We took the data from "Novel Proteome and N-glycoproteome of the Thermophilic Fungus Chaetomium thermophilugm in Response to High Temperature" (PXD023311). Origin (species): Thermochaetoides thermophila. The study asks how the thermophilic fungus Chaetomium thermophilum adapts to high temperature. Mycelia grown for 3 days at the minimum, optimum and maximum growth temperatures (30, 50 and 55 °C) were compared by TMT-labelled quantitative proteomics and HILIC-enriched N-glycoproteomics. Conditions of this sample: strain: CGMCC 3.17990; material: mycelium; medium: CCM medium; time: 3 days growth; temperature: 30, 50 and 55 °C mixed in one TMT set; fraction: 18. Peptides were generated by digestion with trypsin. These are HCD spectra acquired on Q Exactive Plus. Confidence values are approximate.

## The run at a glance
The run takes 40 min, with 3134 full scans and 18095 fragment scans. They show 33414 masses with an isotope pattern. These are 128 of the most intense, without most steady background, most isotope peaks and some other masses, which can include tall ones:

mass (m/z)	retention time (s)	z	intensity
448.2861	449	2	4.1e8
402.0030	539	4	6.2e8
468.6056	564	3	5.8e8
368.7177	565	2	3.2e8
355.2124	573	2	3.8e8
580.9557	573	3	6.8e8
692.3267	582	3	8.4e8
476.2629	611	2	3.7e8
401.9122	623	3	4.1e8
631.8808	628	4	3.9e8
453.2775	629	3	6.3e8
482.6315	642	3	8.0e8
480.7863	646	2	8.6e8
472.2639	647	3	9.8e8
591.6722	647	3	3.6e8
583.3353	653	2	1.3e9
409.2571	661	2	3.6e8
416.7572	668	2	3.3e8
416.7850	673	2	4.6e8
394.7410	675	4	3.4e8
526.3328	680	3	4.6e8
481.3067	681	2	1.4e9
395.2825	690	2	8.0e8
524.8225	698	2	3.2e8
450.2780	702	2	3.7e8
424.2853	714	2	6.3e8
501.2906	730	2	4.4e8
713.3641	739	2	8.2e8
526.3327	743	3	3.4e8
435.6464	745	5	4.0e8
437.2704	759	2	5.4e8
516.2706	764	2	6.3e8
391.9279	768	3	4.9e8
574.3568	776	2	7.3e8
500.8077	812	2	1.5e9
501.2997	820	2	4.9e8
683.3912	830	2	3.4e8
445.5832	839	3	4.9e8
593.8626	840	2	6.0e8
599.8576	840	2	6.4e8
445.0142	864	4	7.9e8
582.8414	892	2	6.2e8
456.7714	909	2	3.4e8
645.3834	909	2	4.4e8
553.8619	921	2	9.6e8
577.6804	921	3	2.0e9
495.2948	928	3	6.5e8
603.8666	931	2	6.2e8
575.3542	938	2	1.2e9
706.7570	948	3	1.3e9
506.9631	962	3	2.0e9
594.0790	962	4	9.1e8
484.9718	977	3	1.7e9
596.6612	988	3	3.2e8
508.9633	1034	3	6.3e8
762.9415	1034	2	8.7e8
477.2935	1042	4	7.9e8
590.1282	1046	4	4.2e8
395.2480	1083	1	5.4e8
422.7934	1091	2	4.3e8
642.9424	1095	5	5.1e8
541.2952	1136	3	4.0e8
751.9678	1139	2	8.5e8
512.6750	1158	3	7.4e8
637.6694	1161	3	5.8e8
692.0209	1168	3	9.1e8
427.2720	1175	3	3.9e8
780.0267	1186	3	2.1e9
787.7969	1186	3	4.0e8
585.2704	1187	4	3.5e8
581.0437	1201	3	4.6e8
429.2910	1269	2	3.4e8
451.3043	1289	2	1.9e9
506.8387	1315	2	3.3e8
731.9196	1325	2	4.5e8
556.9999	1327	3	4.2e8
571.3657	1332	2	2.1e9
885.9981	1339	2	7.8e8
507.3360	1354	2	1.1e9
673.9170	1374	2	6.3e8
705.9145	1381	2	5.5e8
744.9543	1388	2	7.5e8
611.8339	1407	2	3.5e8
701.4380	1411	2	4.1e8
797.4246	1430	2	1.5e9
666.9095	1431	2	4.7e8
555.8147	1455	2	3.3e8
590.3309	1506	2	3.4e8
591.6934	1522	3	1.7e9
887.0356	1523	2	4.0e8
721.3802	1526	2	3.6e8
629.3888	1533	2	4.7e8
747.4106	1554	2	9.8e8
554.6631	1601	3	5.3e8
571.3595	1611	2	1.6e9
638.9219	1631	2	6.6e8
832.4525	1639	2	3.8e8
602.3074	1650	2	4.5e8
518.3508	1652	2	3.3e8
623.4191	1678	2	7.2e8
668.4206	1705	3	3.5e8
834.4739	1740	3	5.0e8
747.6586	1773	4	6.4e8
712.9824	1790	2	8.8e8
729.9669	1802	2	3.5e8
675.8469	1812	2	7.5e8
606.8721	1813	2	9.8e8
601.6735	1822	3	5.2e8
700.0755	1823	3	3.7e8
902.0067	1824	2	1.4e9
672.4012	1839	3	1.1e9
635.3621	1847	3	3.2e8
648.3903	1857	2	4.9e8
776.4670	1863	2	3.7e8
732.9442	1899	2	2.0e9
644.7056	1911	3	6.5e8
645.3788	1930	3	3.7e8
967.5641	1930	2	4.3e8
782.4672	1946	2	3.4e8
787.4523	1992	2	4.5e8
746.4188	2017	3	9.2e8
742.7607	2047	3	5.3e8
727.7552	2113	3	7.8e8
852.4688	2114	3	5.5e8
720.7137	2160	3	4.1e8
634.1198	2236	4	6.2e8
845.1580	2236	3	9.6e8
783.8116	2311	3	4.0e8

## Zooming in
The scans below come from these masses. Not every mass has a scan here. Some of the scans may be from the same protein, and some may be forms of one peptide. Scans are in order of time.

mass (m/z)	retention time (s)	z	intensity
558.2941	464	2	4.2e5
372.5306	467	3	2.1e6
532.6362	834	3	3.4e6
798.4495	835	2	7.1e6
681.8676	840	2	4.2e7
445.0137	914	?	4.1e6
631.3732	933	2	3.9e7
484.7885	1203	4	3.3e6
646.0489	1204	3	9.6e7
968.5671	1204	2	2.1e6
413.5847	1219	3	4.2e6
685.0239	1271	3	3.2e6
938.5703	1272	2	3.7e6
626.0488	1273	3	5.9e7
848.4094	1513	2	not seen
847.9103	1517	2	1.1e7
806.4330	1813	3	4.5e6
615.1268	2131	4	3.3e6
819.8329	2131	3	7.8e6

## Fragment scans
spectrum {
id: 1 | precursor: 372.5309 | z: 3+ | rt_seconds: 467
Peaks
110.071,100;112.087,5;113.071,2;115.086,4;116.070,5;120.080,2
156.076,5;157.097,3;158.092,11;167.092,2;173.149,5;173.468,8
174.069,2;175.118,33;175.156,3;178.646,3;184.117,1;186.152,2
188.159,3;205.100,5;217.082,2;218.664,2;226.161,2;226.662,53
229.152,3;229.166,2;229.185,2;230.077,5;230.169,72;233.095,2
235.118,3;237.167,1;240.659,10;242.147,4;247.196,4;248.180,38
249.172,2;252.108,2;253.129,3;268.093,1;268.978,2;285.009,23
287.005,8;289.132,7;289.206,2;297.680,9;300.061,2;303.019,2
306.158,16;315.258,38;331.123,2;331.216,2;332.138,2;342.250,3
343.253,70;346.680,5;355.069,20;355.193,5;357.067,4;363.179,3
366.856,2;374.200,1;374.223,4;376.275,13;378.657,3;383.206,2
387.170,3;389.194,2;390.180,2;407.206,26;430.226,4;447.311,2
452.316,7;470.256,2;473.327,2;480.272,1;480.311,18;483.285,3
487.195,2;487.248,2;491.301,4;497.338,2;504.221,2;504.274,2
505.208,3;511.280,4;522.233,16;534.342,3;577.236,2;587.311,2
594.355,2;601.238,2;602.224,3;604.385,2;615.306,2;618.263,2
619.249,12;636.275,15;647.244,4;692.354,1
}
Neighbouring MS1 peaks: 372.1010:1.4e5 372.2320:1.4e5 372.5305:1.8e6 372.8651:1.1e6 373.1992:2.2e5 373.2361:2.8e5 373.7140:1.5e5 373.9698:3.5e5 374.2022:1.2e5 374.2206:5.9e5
Peak assignments:
110.071  immonium H
112.087  immonium R-NH3
158.092  y1-NH3
175.118  y1
205.100  internal TM-CO
217.082  internal DT
230.077  internal ND
230.169  cleaved tag
233.095  internal TM
240.659  b2++
252.108  internal HN
289.132  y2-NH3
297.680  b3++
306.158  y2
315.258  a1
331.123  internal NDT
343.253  b1
346.680  b4-NH3++
355.193  b4++
366.856  parent-NH3+++
378.657  y6-NH3++
387.170  y6++
389.194  y3-H2O
390.180  y3-NH3
407.206  y3
452.316  a2
480.311  b2
504.221  y4-H2O
505.208  y4-NH3
522.233  y4
594.355  b3
618.263  y5-H2O
619.249  y5-NH3
636.275  y5
692.354  b4-NH3
Peptide call: [TMT6plex]-LHNDTMR
Est. probability: 99%
Lower-ranked matches: none close

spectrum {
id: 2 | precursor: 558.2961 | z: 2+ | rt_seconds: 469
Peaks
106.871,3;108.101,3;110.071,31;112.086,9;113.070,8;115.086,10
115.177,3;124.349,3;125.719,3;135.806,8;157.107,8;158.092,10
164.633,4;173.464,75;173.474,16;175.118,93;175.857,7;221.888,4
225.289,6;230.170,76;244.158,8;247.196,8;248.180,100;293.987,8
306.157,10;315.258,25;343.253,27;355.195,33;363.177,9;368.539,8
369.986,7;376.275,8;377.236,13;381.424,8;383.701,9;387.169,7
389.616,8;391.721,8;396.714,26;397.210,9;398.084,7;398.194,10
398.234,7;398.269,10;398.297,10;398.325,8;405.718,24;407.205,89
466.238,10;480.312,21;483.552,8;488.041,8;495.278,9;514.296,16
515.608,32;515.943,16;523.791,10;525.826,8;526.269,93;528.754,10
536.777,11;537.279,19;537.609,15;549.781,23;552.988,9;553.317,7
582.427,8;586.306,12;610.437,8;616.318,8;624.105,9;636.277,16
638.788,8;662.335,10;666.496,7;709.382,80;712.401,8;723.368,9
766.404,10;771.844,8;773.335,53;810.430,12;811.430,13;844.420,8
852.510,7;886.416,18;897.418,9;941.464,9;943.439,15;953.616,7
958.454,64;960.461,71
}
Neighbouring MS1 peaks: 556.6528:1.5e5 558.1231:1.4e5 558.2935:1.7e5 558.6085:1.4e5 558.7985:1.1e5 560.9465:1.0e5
Same neutral mass as scan 1, in a different charge state and at about the same time. Shared peaks include scan 1's b1, b2, b4++, y1, y2, y3, y5 and y6++.
Peak assignments:
110.071  immonium H
112.086  immonium R-NH3
157.107  y1-H2O
158.092  y1-NH3
175.118  y1
230.170  cleaved tag
306.157  y2
315.258  a1
343.253  b1
355.195  b4++
387.169  y6++
396.714  b5-H2O++
397.210  b5-NH3++
405.718  b5++
407.205  y3
480.312  b2
549.781  parent-NH3++
636.277  y5
709.382  b4
773.335  y6
810.430  b5
941.464  b6
Peptide call: [TMT6plex]-LHNDTMR
Est. probability: 95%
Lower-ranked matches: none close

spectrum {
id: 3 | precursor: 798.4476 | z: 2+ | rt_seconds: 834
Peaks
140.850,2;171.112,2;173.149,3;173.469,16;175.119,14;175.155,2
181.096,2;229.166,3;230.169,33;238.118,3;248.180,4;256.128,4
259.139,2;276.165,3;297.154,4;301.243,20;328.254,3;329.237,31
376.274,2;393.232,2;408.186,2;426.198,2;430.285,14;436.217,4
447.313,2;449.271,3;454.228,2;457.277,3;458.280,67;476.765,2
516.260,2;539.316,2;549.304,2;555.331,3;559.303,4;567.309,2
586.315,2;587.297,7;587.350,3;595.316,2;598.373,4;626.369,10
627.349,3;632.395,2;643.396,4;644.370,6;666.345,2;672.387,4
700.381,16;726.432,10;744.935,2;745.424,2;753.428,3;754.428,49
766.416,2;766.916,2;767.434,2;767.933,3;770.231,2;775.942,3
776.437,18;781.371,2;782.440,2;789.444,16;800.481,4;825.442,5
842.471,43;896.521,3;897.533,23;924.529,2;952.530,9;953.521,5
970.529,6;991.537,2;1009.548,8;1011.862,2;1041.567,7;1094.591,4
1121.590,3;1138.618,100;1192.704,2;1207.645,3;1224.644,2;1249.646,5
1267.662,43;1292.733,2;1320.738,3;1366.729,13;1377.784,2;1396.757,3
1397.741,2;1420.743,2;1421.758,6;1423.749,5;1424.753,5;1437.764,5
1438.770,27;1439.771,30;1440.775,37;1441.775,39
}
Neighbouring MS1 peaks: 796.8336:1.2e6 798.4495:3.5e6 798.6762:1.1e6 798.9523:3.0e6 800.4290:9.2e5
Peak assignments:
175.119  y1
230.169  cleaved tag
238.118  internal PTG-H2O
256.128  internal PTG
259.139  y2-NH3
276.165  y2
297.154  internal PAQ
301.243  a1
329.237  b1
426.198  internal EPAQ
430.285  a2
454.228  internal PTGPT
458.280  b2
476.765  y9-H2O++
555.331  b3
567.309  internal PTGPTI
587.350  y5
598.373  a4
626.369  b4
627.349  y6-NH3
644.370  y6
726.432  a5
745.424  y7
754.428  b5
789.444  parent-H2O++
825.442  y8-NH3
842.471  y8
924.529  a7
952.530  b7
970.529  y9
991.537  b8-H2O
1009.548  b8
1041.567  y10
1121.590  y11-NH3
1138.618  y11
1207.645  b10
1249.646  y12-H2O
1267.662  y12
1292.733  a11
1320.738  b11
Peptide call: [TMT6plex]-VEPAQPTGPTITR
Est. probability: 99%
Lower-ranked matches: none close
Further peaks fit a co-eluting peptide: [TMT6plex]-DGNALPPAANAK[TMT6plex] (2+, m/z 798.95): y1 376.274, y2 447.313, b3 516.260, b4 587.297, y4 632.395, b5 700.381, y6 800.481, y7 897.533

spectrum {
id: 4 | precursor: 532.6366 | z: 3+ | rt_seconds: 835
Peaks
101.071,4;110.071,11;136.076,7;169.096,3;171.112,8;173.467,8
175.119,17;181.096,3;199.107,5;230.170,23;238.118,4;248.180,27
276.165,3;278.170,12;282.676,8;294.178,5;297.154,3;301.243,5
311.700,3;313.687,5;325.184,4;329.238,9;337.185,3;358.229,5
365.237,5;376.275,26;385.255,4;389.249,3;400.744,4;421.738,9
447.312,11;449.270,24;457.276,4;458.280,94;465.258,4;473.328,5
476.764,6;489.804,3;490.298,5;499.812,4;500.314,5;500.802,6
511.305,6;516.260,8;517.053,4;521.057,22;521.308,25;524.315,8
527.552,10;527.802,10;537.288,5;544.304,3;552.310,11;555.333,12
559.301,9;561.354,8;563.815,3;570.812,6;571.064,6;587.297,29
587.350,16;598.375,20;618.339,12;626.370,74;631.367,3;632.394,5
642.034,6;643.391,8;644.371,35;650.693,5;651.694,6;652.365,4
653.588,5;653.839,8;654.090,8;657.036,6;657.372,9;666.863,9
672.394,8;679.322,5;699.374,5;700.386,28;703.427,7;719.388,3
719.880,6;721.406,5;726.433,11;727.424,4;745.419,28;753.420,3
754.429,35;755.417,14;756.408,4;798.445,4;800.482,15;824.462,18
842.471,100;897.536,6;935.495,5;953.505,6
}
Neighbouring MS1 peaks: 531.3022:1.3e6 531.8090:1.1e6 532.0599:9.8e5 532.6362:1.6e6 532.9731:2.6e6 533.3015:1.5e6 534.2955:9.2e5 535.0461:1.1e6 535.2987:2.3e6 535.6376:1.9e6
The same neutral mass as scan 3, at another charge and at about the same time. Recurring here: scan 3's b4, b5, y1, y2, y5, y6, y7 and y8.
Peak assignments:
101.071  immonium Q
169.096  internal PA
171.112  internal PT-CO
175.119  y1
181.096  internal PT-H2O
199.107  internal PT
230.170  cleaved tag
276.165  y2
294.178  y5++
297.154  internal PAQ
301.243  a1
313.687  y6-H2O++
329.238  b1
389.249  y3
421.738  y8++
458.280  b2
476.764  y9-H2O++
490.298  y4
555.333  b3
587.350  y5
598.375  a4
626.370  b4
644.371  y6
726.433  a5
745.419  y7
754.429  b5
798.445  parent++
824.462  y8-H2O
842.471  y8
935.495  b7-NH3
953.505  y9-NH3
Peptide call: [TMT6plex]-VEPAQPTGPTITR
Est. probability: 99%
Lower-ranked matches: none close

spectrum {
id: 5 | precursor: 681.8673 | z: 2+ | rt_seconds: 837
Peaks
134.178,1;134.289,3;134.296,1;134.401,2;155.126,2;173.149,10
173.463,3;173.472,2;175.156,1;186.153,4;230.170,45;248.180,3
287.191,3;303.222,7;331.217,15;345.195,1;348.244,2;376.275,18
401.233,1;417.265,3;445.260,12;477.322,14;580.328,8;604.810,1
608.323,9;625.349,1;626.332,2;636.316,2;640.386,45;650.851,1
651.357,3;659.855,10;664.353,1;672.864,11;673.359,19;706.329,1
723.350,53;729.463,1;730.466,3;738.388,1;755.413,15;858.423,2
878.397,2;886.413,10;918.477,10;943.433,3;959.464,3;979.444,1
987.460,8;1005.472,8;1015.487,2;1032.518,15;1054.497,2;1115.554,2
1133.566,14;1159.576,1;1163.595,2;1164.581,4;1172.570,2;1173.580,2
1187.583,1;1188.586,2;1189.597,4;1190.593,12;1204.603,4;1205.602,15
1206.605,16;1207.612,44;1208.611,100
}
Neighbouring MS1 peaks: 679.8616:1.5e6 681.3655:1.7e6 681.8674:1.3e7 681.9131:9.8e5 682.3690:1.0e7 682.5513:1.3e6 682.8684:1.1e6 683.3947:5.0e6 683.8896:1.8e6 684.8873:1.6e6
Peak assignments:
230.170  cleaved tag
303.222  a1
331.217  b1
376.275  y1
417.265  a2
445.260  b2
477.322  y2
580.328  a3
608.323  b3
640.386  y3
672.864  parent-H2O++
673.359  parent-NH3++
706.329  b4-NH3
723.350  b4
738.388  y4-NH3
755.413  y4
858.423  a5
886.413  b5
918.477  y5
959.464  a6
987.460  b6
1015.487  y6-NH3
1032.518  y6
Peptide call: [TMT6plex]-TNYDYTK[TMT6plex]
Est. probability: 99%
Lower-ranked matches: none close

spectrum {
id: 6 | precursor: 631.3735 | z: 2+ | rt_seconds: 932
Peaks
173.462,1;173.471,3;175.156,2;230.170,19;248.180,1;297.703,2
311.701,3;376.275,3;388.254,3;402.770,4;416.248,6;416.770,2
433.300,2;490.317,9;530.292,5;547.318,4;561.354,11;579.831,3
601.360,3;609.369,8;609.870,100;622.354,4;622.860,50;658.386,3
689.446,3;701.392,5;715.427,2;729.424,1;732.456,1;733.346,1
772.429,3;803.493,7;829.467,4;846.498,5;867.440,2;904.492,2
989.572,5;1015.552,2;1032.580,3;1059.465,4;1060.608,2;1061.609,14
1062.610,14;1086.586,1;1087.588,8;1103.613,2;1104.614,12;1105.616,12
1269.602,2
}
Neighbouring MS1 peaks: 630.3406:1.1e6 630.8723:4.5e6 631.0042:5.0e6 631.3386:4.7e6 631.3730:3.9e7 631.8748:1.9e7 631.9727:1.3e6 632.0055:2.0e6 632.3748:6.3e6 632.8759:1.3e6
Peak assignments:
230.170  cleaved tag
376.275  y1
388.254  a1
416.248  b1
433.300  y2
490.317  y3
622.860  parent-NH3++
715.427  b3
772.429  b4
829.467  b5
846.498  y6
Peptide call: [TMT6plex]-WLWGGGK[TMT6plex]
Est. probability: 60%
Lower-ranked matches: none close

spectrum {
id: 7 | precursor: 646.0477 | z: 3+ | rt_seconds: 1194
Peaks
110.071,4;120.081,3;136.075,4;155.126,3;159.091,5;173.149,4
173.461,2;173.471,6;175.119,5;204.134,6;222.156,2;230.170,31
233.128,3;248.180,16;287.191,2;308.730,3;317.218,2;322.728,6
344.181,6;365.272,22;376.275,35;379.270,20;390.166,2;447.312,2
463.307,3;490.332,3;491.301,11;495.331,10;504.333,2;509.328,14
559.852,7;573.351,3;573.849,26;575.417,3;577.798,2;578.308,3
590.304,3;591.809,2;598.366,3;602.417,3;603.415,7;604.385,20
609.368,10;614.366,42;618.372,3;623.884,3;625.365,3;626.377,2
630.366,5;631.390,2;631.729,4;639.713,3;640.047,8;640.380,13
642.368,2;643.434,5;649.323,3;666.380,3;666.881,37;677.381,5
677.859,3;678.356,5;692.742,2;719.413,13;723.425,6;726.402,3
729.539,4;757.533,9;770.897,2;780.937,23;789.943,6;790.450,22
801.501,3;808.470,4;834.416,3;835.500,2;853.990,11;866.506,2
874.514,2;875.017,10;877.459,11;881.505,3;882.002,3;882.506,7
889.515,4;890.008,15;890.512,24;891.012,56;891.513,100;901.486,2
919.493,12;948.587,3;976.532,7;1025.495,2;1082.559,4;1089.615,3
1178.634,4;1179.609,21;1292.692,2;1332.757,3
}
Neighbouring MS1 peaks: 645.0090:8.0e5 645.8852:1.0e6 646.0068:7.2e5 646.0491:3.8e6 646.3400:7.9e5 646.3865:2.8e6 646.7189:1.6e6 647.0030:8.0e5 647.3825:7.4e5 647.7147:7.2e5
Peak assignments:
136.075  immonium Y
230.170  cleaved tag
287.191  b1
322.728  b2++
376.275  y1
379.270  b3++
390.166  internal PYE
491.301  y2
509.328  b5++
573.849  b6++
590.304  y8++
604.385  y3
609.368  b7++
640.047  parent-H2O+++
640.380  parent-NH3+++
666.881  b8++
719.413  y4
723.425  b9++
729.539  a3
757.533  b3
780.937  b10++
790.450  y5
901.486  y6-H2O
919.493  y6
1082.559  y7
1179.609  y8
1292.692  y9
1332.757  b8
Peptide call: [TMT6plex]-GK[TMT6plex]IPYEADLDK[TMT6plex]
Est. probability: 99%
Lower-ranked matches: none close

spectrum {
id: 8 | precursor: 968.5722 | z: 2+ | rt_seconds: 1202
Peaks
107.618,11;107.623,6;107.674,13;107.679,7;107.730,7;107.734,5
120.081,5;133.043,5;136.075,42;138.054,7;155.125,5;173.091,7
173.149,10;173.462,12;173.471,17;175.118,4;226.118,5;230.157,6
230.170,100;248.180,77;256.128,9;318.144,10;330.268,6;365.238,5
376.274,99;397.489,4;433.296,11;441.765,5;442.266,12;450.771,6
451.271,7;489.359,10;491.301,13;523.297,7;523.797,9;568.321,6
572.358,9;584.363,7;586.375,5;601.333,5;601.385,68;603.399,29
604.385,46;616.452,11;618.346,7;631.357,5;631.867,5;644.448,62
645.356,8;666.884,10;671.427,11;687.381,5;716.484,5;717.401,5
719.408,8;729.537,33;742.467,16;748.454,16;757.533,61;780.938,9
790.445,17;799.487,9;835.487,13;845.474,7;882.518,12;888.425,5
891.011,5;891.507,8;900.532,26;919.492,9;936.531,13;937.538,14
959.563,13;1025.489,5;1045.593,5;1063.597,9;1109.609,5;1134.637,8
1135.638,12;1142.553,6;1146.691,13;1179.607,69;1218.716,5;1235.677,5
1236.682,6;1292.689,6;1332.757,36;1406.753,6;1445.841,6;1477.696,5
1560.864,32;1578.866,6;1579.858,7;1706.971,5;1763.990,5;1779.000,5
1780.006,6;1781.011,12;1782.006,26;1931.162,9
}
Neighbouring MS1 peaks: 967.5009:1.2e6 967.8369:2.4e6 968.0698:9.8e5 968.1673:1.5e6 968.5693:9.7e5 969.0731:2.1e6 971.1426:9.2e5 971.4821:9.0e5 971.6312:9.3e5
Same neutral mass as scan 7, at another charge and at about the same time. Shared peaks include that scan's y1, y2, y3, y4, y5, y6, y8 and y9.
Peak assignments:
136.075  immonium Y
230.170  cleaved tag
376.274  y1
491.301  y2
586.375  y3-H2O
604.385  y3
616.452  a2
644.448  b2
666.884  b8++
719.408  y4
729.537  a3
757.533  b3
780.938  b10++
790.445  y5
919.492  y6
959.563  parent-H2O++
1146.691  b6
1179.607  y8
1292.689  y9
1332.757  b8
1445.841  b9
1560.864  b10
Peptide call: [TMT6plex]-GK[TMT6plex]IPYEADLDK[TMT6plex]
Est. probability: 99%
Lower-ranked matches: none close

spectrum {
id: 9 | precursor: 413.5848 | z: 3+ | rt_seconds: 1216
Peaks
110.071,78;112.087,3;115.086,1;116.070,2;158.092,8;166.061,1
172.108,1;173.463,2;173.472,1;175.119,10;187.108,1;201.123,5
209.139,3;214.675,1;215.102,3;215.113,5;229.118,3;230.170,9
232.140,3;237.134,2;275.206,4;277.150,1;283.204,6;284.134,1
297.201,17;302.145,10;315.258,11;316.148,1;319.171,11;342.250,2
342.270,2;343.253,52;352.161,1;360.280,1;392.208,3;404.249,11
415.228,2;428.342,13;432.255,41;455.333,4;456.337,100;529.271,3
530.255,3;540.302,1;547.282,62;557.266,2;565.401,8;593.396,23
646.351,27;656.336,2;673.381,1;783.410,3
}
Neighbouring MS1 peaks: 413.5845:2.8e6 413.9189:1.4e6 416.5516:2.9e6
Peak assignments:
110.071  immonium H
112.087  immonium R-NH3
158.092  y1-NH3
175.119  y1
187.108  internal VD-CO
201.123  internal LS
209.139  internal HV-CO
215.102  internal VD
215.113  y2-NH3
229.118  internal DL
230.170  cleaved tag
232.140  y2
237.134  internal HV
297.201  b3++
302.145  y3-NH3
315.258  a1
316.148  internal DLS
319.171  y3
343.253  b1
352.161  internal HVD
392.208  y7++
404.249  b5++
415.228  y4-NH3
428.342  a2
432.255  y4
456.337  b2
529.271  y5-H2O
530.255  y5-NH3
547.282  y5
565.401  a3
593.396  b3
646.351  y6
783.410  y7
Peptide call: [TMT6plex]-LIHVDLSGR
Est. probability: 99%
Lower-ranked matches: none close

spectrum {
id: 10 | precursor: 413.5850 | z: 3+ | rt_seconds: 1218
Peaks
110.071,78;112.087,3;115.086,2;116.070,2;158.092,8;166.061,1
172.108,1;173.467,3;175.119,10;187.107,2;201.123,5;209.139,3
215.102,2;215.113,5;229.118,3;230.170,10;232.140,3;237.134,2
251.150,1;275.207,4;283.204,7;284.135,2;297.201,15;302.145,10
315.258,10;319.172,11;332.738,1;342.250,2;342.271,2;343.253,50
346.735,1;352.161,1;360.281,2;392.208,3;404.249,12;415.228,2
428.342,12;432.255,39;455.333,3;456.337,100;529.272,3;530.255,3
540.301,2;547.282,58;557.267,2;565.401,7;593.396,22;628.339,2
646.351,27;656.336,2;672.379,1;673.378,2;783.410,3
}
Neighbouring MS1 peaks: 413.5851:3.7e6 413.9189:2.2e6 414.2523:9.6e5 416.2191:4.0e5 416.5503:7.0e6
Same precursor as scan 9 and at about the same time. The peaks in common include that scan's y1, y2, y3, y4, y5, y6, y7 and y7++.
Peak assignments:
110.071  immonium H
112.087  immonium R-NH3
158.092  y1-NH3
175.119  y1
187.107  internal VD-CO
201.123  internal LS
209.139  internal HV-CO
215.102  internal VD
215.113  y2-NH3
229.118  internal DL
230.170  cleaved tag
232.140  y2
237.134  internal HV
251.150  internal IH
297.201  b3++
302.145  y3-NH3
315.258  a1
319.172  y3
343.253  b1
346.735  b4++
352.161  internal HVD
392.208  y7++
404.249  b5++
415.228  y4-NH3
428.342  a2
432.255  y4
456.337  b2
529.272  y5-H2O
530.255  y5-NH3
547.282  y5
565.401  a3
593.396  b3
628.339  y6-H2O
646.351  y6
783.410  y7
Peptide call: [TMT6plex]-LIHVDLSGR
Est. probability: 99%
Lower-ranked matches: none close

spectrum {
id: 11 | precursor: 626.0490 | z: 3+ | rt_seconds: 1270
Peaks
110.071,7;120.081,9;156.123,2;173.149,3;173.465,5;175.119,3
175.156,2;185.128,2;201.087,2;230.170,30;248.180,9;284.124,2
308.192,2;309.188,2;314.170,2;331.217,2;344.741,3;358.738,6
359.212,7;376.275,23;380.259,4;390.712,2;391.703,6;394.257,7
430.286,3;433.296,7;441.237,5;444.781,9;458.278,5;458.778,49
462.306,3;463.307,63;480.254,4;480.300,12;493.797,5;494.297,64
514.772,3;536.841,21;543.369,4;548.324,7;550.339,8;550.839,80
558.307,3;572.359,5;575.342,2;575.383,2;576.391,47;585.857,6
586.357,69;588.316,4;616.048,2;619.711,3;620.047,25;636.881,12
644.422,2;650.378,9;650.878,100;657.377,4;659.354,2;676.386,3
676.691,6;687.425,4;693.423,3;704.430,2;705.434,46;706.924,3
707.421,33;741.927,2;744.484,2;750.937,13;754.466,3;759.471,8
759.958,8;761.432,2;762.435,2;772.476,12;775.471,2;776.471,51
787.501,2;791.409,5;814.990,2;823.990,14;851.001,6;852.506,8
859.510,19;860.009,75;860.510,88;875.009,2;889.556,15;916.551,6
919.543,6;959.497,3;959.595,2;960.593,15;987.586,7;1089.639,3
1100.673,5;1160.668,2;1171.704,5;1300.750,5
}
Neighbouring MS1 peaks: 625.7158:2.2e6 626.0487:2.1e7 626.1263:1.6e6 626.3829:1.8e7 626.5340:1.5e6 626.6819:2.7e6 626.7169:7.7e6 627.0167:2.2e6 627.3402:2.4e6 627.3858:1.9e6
Peak assignments:
185.128  internal AL
201.087  internal AE
230.170  cleaved tag
314.170  internal EAL
331.217  a1
358.738  b2++
359.212  b1
376.275  y1
394.257  b3++
458.778  b4++
463.307  y2
494.297  b5++
550.839  b6++
576.391  y3
586.357  b7++
620.047  parent-H2O+++
650.878  b8++
687.425  y4-H2O
705.434  y4
707.421  b9++
741.927  b10-H2O++
750.937  b10++
759.471  y10++
776.471  y5
787.501  b3
889.556  y6
916.551  b4
959.595  a5
960.593  y7
987.586  b5
1089.639  y8
1100.673  b6
1160.668  y9
1171.704  b7
1300.750  b8
Peptide call: [TMT6plex]-EK[TMT6plex]AEALAELSK[TMT6plex]
Est. probability: 99%
Lower-ranked matches: none close

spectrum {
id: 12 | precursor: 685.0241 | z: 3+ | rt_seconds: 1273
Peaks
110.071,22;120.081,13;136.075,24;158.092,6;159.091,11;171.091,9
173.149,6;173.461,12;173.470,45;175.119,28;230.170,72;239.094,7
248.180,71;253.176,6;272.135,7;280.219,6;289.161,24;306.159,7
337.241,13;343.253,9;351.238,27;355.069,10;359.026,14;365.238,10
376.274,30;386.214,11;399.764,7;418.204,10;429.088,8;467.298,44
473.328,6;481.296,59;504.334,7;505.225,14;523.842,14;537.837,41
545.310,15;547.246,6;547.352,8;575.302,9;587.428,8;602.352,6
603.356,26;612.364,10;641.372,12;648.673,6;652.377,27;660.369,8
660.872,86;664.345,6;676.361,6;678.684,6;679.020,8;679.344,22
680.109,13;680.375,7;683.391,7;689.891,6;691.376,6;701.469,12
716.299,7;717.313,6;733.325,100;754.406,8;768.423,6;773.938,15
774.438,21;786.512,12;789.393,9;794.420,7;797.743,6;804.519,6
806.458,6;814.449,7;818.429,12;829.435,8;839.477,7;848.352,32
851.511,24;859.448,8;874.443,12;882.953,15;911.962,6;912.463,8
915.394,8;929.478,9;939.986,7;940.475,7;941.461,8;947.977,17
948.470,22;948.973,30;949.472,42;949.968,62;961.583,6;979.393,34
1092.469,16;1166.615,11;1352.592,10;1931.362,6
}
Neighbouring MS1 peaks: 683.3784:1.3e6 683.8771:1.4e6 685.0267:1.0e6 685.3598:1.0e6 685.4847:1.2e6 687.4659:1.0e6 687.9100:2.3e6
Peak assignments:
136.075  immonium Y
158.092  y1-NH3
159.091  immonium W
175.119  y1
230.170  cleaved tag
272.135  y2-NH3
289.161  y2
351.238  b2++
399.764  b3++
418.204  y3
481.296  b4++
537.837  b5++
547.246  y4
587.428  b1
603.356  b6++
660.872  b7++
679.020  parent-H2O+++
679.344  parent-NH3+++
701.469  b2
716.299  y5-NH3
733.325  y5
818.429  b9++
848.352  y6
874.443  b10-NH3++
882.953  b10++
961.583  b4
979.393  y7
1092.469  y8
1352.592  y10
Peptide call: [TMT6plex]-K[TMT6plex]NPYIMN[Deamidated]WEENR
Est. probability: 99%
Lower-ranked matches: none close

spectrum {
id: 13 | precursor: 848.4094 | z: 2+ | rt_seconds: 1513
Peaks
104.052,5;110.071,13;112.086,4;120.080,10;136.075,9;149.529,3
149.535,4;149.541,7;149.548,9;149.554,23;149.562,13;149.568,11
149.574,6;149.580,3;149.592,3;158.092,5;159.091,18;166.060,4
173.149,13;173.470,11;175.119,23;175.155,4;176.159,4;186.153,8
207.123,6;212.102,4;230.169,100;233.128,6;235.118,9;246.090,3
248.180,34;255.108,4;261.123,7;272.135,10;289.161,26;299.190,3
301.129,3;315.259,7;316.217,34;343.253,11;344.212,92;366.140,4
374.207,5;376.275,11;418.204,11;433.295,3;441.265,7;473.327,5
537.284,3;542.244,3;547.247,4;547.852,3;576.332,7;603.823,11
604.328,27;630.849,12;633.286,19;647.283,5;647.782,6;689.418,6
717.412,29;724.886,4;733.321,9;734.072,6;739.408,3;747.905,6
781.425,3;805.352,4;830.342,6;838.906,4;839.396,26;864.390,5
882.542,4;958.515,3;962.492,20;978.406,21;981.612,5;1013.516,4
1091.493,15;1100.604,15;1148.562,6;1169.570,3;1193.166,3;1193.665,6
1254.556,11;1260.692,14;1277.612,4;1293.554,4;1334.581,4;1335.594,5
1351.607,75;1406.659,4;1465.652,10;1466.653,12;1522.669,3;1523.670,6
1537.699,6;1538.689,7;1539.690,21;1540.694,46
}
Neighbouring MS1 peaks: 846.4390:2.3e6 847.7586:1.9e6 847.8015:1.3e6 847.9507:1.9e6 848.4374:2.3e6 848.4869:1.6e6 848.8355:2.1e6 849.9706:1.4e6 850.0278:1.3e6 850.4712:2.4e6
Peak assignments:
104.052  immonium M
112.086  immonium R-NH3
136.075  immonium Y
158.092  y1-NH3
159.091  immonium W
175.119  y1
230.169  cleaved tag
233.128  internal PY-CO
246.090  internal MN
261.123  internal PY
272.135  y2-NH3
289.161  y2
301.129  internal NW
316.217  a1
344.212  b1
374.207  internal PYI
418.204  y3
441.265  b2
547.247  y4
576.332  a3
604.328  b3
689.418  a4
717.412  b4
733.321  y5
830.342  y6-NH3
838.906  parent-H2O++
839.396  parent-NH3++
962.492  b6
978.406  y7
1091.493  y8
1254.556  y9
1277.612  b8
1334.581  y10-NH3
1335.594  y10-NH3 isotope
1351.607  y10
1406.659  b9
Peptide call: [TMT6plex]-NPYIMNWEENR with an M+1 precursor
Est. probability: 99%
Lower-ranked matches: none close

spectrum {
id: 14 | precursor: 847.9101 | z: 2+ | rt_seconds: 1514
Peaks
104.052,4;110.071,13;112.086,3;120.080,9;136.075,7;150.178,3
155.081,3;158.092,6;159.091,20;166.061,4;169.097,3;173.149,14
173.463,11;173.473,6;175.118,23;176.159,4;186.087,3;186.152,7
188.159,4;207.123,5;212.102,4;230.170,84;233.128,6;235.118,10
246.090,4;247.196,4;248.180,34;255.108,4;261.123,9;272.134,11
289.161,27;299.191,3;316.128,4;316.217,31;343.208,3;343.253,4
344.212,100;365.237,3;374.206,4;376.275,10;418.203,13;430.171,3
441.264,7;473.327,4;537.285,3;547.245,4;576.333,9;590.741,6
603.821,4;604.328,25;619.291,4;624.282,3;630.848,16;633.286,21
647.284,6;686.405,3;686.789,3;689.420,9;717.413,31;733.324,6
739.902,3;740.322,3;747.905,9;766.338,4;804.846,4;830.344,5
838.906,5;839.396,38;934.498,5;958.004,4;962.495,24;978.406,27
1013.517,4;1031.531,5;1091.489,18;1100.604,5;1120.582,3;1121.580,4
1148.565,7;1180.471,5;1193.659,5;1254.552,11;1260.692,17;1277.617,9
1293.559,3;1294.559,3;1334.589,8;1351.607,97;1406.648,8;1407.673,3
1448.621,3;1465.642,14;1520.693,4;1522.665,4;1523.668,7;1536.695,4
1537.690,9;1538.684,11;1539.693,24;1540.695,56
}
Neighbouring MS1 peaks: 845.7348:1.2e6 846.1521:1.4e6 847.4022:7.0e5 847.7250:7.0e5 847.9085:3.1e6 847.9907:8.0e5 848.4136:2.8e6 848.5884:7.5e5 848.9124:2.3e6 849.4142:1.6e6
Compared with scan 12, the neutral mass is about 358.24 Da lighter. Recurring here: that scan's y1, y2, y3, y4 and y5.
Peak assignments:
104.052  immonium M
112.086  immonium R-NH3
136.075  immonium Y
158.092  y1-NH3
159.091  immonium W
175.118  y1
230.170  cleaved tag
233.128  internal PY-CO
246.090  internal MN
261.123  internal PY
272.134  y2-NH3
289.161  y2
316.128  internal WE
316.217  a1
344.212  b1
374.206  internal PYI
418.203  y3
430.171  internal NWE
441.264  b2
547.245  y4
576.333  a3
604.328  b3
619.291  internal PYIMN
689.420  a4
717.413  b4
733.324  y5
830.344  y6-NH3
838.906  parent-H2O++
839.396  parent-NH3++
934.498  a6
962.495  b6
978.406  y7
1091.489  y8
1120.582  a7
1121.580  a7 isotope
1148.565  b7
1254.552  y9
1277.617  b8
1334.589  y10-NH3
1351.607  y10
1406.648  b9
1520.693  b10
Peptide call: [TMT6plex]-NPYIMNWEENR
Est. probability: 99%
Lower-ranked matches: none close

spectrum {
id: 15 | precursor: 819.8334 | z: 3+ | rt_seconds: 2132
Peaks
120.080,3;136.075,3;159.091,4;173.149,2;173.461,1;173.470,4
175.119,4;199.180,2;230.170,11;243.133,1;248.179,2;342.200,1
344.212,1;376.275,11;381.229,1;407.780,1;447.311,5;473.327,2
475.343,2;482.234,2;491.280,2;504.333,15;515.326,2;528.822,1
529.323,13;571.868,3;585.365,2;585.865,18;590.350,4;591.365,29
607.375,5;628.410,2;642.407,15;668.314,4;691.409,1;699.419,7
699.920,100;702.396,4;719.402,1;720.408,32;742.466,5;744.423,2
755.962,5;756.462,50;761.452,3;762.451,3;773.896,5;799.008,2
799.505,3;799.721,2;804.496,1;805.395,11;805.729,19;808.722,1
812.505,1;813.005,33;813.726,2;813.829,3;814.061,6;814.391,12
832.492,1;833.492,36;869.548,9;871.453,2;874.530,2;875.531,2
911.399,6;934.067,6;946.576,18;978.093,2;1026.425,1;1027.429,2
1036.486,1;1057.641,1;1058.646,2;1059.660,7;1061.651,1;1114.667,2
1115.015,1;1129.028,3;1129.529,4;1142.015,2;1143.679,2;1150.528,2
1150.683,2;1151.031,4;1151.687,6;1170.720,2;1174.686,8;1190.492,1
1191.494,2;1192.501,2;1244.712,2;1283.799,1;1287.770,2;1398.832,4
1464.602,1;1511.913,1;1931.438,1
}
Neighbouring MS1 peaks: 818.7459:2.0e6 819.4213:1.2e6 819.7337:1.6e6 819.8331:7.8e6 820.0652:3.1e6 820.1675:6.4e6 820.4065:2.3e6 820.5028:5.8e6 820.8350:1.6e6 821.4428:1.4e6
Peak assignments: nothing assigned
Peptide call: no peptide assigned

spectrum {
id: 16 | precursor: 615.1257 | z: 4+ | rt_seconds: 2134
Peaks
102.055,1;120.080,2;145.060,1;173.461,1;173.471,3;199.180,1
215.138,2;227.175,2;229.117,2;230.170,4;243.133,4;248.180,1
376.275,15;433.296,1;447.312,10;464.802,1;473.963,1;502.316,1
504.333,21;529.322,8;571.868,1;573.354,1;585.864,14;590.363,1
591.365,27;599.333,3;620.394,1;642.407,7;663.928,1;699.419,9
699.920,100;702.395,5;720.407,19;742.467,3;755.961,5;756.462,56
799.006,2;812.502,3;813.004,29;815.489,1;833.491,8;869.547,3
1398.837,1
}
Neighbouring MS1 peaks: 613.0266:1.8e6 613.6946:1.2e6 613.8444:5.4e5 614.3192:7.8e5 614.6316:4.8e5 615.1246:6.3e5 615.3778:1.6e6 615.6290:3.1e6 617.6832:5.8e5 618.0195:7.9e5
Peak assignments:
102.055  immonium E
145.060  internal SG
199.180  internal LI-CO
215.138  internal IE-CO
227.175  internal LI
229.117  internal ID
230.170  cleaved tag
243.133  internal IE
376.275  y1
447.312  y2
504.333  y3
529.322  b5++
573.354  y4-H2O
585.864  b6++
591.365  y4
642.407  b7++
699.920  b8++
702.395  y5-H2O
720.407  y5
756.462  b9++
813.004  b10++
833.491  y6
869.547  b11++
1398.837  b8
Peptide call: [TMT6plex]-GK[TMT6plex]LNE[Carbamidomethyl]LIDIIIESGAK[TMT6plex]
Est. probability: 40%
Lower-ranked matches: none close

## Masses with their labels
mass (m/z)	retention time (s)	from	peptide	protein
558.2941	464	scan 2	[TMT6plex]-LHNDTMR	Adenylate cyclase (G0SCD7)
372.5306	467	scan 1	[TMT6plex]-LHNDTMR	Adenylate cyclase (G0SCD7)
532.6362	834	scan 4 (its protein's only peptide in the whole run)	[TMT6plex]-VEPAQPTGPTITR	LYR family protein (G0S145) (rests on one peptide)
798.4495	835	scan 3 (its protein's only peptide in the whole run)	[TMT6plex]-VEPAQPTGPTITR	LYR family protein (G0S145) (rests on one peptide)
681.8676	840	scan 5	[TMT6plex]-TNYDYTK[TMT6plex]	2-nitropropane dioxygenase-like protein (G0S8M6)
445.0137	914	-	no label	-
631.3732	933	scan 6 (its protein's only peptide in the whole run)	[TMT6plex]-WLWGGGK[TMT6plex] (uncertain)	dolichol kinase (G0SFA6), if the peptide is right (rests on one peptide)
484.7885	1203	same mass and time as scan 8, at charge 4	[TMT6plex]-GK[TMT6plex]IPYEADLDK[TMT6plex]	2-nitropropane dioxygenase-like protein (G0S8M6)
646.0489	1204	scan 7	[TMT6plex]-GK[TMT6plex]IPYEADLDK[TMT6plex]	2-nitropropane dioxygenase-like protein (G0S8M6)
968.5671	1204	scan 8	[TMT6plex]-GK[TMT6plex]IPYEADLDK[TMT6plex]	2-nitropropane dioxygenase-like protein (G0S8M6)
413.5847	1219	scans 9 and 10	[TMT6plex]-LIHVDLSGR	Adenylate cyclase (G0SCD7)
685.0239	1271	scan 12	[TMT6plex]-K[TMT6plex]NPYIMN[Deamidated]WEENR	2-nitropropane dioxygenase-like protein (G0S8M6)
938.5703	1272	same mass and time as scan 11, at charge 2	[TMT6plex]-EK[TMT6plex]AEALAELSK[TMT6plex]	YAG7-like dimerisation domain-containing protein (G0RYF2)
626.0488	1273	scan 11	[TMT6plex]-EK[TMT6plex]AEALAELSK[TMT6plex]	YAG7-like dimerisation domain-containing protein (G0RYF2)
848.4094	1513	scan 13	[TMT6plex]-NPYIMNWEENR with an M+1 precursor	2-nitropropane dioxygenase-like protein (G0S8M6)
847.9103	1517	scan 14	[TMT6plex]-NPYIMNWEENR	2-nitropropane dioxygenase-like protein (G0S8M6)
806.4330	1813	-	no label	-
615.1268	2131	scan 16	[TMT6plex]-GK[TMT6plex]LNE[Carbamidomethyl]LIDIIIESGAK[TMT6plex] (only a guess)	2-nitropropane dioxygenase-like protein (G0S8M6), if the peptide is right
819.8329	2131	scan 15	no label	-

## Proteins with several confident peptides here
- Scans 1, 2, 9 and 10: 2 peptides of Adenylate cyclase (CTHT_0056850, G0SCD7, Chaetomium thermophilum). These scans cover residues 782-790 and 1817-1823 of its 2211 residues.
- Scans 5, 7, 8, 12, 13 and 14: 4 peptides of 2-nitropropane dioxygenase-like protein (CTHT_0038630, G0S8M6, Chaetomium thermophilum). These scans cover residues 91-97, 267-278 and 289-299 of its 382 residues. Scan 16 may belong here too.